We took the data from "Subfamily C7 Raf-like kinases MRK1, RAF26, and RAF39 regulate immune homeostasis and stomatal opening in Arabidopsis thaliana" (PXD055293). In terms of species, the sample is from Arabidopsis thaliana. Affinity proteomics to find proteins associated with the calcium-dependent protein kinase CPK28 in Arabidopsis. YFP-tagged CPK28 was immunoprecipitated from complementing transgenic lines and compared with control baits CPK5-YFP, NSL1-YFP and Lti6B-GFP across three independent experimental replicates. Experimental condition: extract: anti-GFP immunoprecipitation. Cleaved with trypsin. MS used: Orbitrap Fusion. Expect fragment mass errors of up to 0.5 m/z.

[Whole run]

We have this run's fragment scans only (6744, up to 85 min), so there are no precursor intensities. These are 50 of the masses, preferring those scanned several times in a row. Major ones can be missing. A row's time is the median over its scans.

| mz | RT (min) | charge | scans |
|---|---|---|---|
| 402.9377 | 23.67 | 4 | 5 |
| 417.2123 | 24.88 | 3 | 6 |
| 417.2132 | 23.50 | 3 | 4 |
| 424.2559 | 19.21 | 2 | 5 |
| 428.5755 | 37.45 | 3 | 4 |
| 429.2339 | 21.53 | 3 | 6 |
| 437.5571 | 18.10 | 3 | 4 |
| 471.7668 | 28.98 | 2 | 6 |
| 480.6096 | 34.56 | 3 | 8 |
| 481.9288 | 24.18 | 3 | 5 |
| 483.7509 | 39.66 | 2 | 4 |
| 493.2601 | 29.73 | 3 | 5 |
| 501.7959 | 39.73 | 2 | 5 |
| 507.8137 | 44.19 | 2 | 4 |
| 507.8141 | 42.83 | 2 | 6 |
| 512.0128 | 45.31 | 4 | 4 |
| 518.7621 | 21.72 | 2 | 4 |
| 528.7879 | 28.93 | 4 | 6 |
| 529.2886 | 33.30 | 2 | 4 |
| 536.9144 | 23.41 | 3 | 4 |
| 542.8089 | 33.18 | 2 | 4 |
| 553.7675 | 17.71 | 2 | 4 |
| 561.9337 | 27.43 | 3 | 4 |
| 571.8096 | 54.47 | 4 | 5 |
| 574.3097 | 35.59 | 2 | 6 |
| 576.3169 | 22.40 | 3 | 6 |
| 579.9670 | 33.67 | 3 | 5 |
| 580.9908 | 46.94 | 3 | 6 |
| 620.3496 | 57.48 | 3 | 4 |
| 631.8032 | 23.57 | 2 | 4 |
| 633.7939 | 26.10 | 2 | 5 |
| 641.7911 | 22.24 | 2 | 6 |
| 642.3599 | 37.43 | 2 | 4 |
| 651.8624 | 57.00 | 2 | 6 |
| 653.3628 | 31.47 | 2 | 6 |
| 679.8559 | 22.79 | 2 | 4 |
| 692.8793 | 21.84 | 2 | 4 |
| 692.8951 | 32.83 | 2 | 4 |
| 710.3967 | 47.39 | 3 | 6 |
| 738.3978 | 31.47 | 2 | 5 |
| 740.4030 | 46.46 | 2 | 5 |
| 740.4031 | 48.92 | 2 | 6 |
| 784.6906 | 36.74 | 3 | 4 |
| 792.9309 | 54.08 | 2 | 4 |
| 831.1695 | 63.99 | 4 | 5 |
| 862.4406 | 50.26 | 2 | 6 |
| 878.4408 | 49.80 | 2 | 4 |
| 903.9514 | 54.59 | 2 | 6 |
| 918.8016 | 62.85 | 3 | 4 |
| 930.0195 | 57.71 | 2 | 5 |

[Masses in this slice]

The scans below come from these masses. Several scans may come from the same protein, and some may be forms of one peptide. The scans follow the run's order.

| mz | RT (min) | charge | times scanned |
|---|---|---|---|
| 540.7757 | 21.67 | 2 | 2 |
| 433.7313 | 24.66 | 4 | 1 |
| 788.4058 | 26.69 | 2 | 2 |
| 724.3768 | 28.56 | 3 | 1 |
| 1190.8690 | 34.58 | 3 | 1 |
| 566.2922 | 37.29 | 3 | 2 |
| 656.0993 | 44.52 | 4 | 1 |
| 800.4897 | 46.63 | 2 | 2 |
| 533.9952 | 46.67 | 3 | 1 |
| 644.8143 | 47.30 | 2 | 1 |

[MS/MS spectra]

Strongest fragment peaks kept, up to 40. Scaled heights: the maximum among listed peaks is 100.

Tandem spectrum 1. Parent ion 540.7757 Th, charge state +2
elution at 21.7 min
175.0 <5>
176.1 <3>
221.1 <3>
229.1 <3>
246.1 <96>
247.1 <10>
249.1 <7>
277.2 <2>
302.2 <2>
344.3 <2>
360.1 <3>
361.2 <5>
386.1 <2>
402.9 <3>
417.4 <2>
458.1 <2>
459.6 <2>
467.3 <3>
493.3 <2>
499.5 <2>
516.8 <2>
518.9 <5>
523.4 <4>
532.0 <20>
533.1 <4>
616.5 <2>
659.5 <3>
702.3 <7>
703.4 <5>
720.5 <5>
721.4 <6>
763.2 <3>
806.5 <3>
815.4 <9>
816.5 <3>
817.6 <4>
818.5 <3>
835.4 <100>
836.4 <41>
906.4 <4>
Peak identities: no assignments
Best candidate: no reliable match

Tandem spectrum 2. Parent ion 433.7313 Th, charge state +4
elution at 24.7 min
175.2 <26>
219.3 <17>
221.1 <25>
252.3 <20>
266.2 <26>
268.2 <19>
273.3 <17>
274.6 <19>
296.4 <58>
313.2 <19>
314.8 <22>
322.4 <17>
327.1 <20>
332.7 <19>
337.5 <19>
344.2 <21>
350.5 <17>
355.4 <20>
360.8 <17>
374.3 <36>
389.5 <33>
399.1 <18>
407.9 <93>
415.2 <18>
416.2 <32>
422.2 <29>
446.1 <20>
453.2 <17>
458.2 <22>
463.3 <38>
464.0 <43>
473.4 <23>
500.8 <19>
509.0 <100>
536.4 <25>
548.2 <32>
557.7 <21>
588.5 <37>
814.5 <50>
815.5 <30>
Peak identities: 175.2: y1+ +R, 374.3: y3+ +AK, 473.4: y4+ +V, 588.5: y5+ +D, 814.5: y7+ +PE, 407.9: y7++, 557.7: y10++ +GIE, 548.2: b5+, 815.5: y7+ 13C
Best candidate: GFKNTAGIEPEDVAKR
Conf.: very high
Source protein: Glycine dehydrogenase (decarboxylating) 1, mitochondrial (GLDP1, Q94B78) (or a close relative)

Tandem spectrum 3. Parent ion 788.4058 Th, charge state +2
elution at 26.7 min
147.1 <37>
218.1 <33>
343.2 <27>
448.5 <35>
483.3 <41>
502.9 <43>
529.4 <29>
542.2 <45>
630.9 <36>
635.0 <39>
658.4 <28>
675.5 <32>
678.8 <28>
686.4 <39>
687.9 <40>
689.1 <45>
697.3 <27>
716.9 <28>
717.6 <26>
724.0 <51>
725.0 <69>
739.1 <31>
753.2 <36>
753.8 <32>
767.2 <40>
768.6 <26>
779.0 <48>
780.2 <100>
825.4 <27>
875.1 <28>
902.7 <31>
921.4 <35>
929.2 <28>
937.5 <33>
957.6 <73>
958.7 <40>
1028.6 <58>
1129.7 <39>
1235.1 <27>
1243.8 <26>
Peak identities: 147.1: y1+ +K, 218.1: y2+ +A, 658.4: y6+, 957.6: y9+ +GIE, 1028.6: y10+ +A, 1129.7: y11+ +T, 1243.8: y12+ +N, 686.4: y13++ +K, 958.7: y9+ 13C
Best candidate: GFKNTAGIEPEDVAK
Conf.: very high
Source protein: Glycine dehydrogenase (decarboxylating) 1, mitochondrial (GLDP1, Q94B78) (or a close relative)

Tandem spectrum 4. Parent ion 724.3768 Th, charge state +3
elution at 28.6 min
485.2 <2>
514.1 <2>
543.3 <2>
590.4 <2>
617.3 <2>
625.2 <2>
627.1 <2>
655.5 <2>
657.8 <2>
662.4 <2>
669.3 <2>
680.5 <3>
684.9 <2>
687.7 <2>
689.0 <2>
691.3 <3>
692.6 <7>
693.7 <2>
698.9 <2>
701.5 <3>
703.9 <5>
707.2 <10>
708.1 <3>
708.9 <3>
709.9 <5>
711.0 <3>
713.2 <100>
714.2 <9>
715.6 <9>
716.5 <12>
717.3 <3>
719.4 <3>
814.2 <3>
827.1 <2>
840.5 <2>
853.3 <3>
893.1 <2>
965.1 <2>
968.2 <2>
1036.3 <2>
Peak identities: no assignments
Best candidate: unassigned

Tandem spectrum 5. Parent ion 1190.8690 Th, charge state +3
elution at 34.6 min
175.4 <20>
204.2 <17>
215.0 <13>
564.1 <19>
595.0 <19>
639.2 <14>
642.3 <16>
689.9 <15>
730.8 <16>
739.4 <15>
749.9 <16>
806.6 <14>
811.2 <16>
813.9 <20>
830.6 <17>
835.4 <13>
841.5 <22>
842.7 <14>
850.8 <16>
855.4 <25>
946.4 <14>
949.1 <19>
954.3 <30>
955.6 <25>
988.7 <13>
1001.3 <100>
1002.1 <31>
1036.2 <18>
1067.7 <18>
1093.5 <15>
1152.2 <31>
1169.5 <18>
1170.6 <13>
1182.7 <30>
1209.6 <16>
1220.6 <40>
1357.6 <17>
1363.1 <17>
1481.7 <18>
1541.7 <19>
Peak identities: no assignments
Best candidate: unknown

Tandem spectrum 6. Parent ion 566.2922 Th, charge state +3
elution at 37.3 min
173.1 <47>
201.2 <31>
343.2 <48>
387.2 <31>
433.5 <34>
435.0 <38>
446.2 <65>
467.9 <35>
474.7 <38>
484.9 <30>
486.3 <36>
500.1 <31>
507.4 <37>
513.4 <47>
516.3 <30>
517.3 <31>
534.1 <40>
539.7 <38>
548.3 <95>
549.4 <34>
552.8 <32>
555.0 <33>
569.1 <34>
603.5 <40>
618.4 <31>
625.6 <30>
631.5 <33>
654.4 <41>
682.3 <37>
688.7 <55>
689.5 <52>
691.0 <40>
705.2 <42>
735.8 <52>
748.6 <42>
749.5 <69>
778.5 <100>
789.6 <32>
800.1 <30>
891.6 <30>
Peak identities: 516.3: y5+, 631.5: y6+ +D, 778.5: y7+ +F, 891.6: y8+ +I, 446.2: y8++, 625.6: y12++, 201.2: b2+ +VT, 534.1: b10++, 173.1: a2+
Best candidate: VTC(cam)SDATAIFDVAAKK
Conf.: high
Source protein: Glycine dehydrogenase (decarboxylating) 2, mitochondrial (GLDP2, O80988)

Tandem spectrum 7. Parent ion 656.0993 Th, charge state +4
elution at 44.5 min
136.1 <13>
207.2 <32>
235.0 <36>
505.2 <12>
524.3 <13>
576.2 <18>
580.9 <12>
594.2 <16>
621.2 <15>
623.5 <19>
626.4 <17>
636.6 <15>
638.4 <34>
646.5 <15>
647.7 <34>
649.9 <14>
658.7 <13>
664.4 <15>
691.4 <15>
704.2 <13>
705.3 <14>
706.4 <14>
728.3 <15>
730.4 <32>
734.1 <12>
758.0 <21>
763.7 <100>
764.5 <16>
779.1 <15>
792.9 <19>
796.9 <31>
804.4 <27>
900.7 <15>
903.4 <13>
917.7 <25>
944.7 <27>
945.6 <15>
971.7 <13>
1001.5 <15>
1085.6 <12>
Peak identities: 705.3: y6+, 804.4: y7+ +V, 917.7: y8+ +L, 944.7: y17++, 1001.5: y18++ +L, 691.4: y19+++ +A, 763.7: y21+++ +TD, 796.9: y22+++ +V, 235.0: b2+ +AY, 621.2: b6+, 779.1: b22+++, 207.2: a2+, 706.4: a7+, 136.1: immonium Y
Best candidate: AYVTDALSGGRLEENKLVAMSQLR
Conf.: high
Source protein: Protein TIC110, chloroplastic (TIC110, Q8LPR9)

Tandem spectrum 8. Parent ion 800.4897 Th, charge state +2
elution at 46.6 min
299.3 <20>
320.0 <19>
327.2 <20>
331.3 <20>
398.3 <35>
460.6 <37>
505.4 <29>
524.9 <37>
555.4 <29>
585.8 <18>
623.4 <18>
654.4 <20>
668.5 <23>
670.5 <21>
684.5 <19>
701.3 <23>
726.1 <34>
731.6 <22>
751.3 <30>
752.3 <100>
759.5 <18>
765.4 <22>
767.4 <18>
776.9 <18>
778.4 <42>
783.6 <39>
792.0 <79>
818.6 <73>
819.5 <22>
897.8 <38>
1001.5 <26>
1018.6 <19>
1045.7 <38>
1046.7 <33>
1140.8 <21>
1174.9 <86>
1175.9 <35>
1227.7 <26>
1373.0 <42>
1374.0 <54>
Peak identities: 460.6: y4+, 731.6: y7+ +SAL, 818.6: y8+ +S, 1045.7: y10+ +NI, 1174.9: y11+ +E, 1373.0: y13+ +VV, 327.2: b3+ +KVV, 555.4: b5+ +VE, 1140.8: b11+, 1227.7: b12+ +S, 299.3: a3+, 819.5: y8+ 13C, 1175.9: y11+ 13C
Best candidate: KVVVENISSALSILK
Conf.: very high
Source protein: Protein TIC110, chloroplastic (TIC110, Q8LPR9)

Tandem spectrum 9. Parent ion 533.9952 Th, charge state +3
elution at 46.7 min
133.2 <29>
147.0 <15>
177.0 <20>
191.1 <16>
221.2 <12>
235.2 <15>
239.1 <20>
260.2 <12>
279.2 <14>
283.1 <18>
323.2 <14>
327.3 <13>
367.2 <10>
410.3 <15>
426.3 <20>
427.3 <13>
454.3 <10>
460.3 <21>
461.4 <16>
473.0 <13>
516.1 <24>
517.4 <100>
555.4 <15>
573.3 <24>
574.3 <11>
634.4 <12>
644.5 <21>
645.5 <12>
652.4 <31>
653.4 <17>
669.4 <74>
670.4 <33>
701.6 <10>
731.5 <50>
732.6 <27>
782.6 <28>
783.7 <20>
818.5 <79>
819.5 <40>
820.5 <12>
The same neutral mass as scan 8, in a different charge state and at about the same time. Recurring here: scan 8's b3+, b5+, y4+, y7+ and y8+.
Peak identities: 147.0: y1+ +K, 260.2: y2+ +L, 460.3: y4+ +SI, 573.3: y5+ +L, 644.5: y6+ +A, 731.5: y7+ +S, 818.5: y8+ +S, 327.3: b3+ +KVV, 426.3: b4+ +V, 555.4: b5+ +E, 669.4: b6+ +N, 782.6: b7+ +I, 652.4: b6-NH3+, 574.3: y5+ 13C, 653.4: b6-NH3+ 13C, 670.4: b6+ 13C, 732.6: y7+ 13C, 819.5: y8+ 13C
Best candidate: KVVVENISSALSILK
Conf.: very high
Source protein: Protein TIC110, chloroplastic (TIC110, Q8LPR9)

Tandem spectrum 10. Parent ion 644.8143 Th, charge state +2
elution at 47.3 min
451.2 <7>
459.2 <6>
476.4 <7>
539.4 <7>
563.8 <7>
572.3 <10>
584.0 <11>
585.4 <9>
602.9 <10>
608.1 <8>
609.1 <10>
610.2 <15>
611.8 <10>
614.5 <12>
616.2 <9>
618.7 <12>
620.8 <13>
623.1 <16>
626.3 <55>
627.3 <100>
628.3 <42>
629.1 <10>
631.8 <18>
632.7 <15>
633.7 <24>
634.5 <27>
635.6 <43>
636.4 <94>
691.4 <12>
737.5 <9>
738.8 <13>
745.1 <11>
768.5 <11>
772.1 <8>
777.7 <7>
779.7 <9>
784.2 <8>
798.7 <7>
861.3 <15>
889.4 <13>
Peak identities: no assignments
Best candidate: no reliable match

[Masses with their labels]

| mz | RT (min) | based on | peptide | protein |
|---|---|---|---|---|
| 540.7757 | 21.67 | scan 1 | unlabelled | - |
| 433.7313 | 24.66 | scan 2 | GFKNTAGIEPEDVAKR | GLDP1 (or a close relative) |
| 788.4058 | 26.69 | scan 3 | GFKNTAGIEPEDVAK | GLDP1 (or a close relative) |
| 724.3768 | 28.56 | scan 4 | unlabelled | - |
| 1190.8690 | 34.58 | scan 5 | unlabelled | - |
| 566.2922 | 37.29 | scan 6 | VTC(cam)SDATAIFDVAAKK | GLDP2 |
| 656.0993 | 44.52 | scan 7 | AYVTDALSGGRLEENKLVAMSQLR | TIC110 |
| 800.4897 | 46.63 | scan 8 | KVVVENISSALSILK | TIC110 |
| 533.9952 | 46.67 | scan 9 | KVVVENISSALSILK | TIC110 |
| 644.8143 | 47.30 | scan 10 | unlabelled | - |

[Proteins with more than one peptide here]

- Scans 2 and 3: 2 peptides of Glycine dehydrogenase (decarboxylating) 1, mitochondrial (GLDP1, Q94B78). These scans cover residues 892-907 of its 1037 residues. Each could also come from a close relative.
- Scans 7, 8 and 9: 2 peptides of Protein TIC110, chloroplastic (TIC110, Q8LPR9). These scans cover residues 348-362 and 429-452 of its 1016 residues.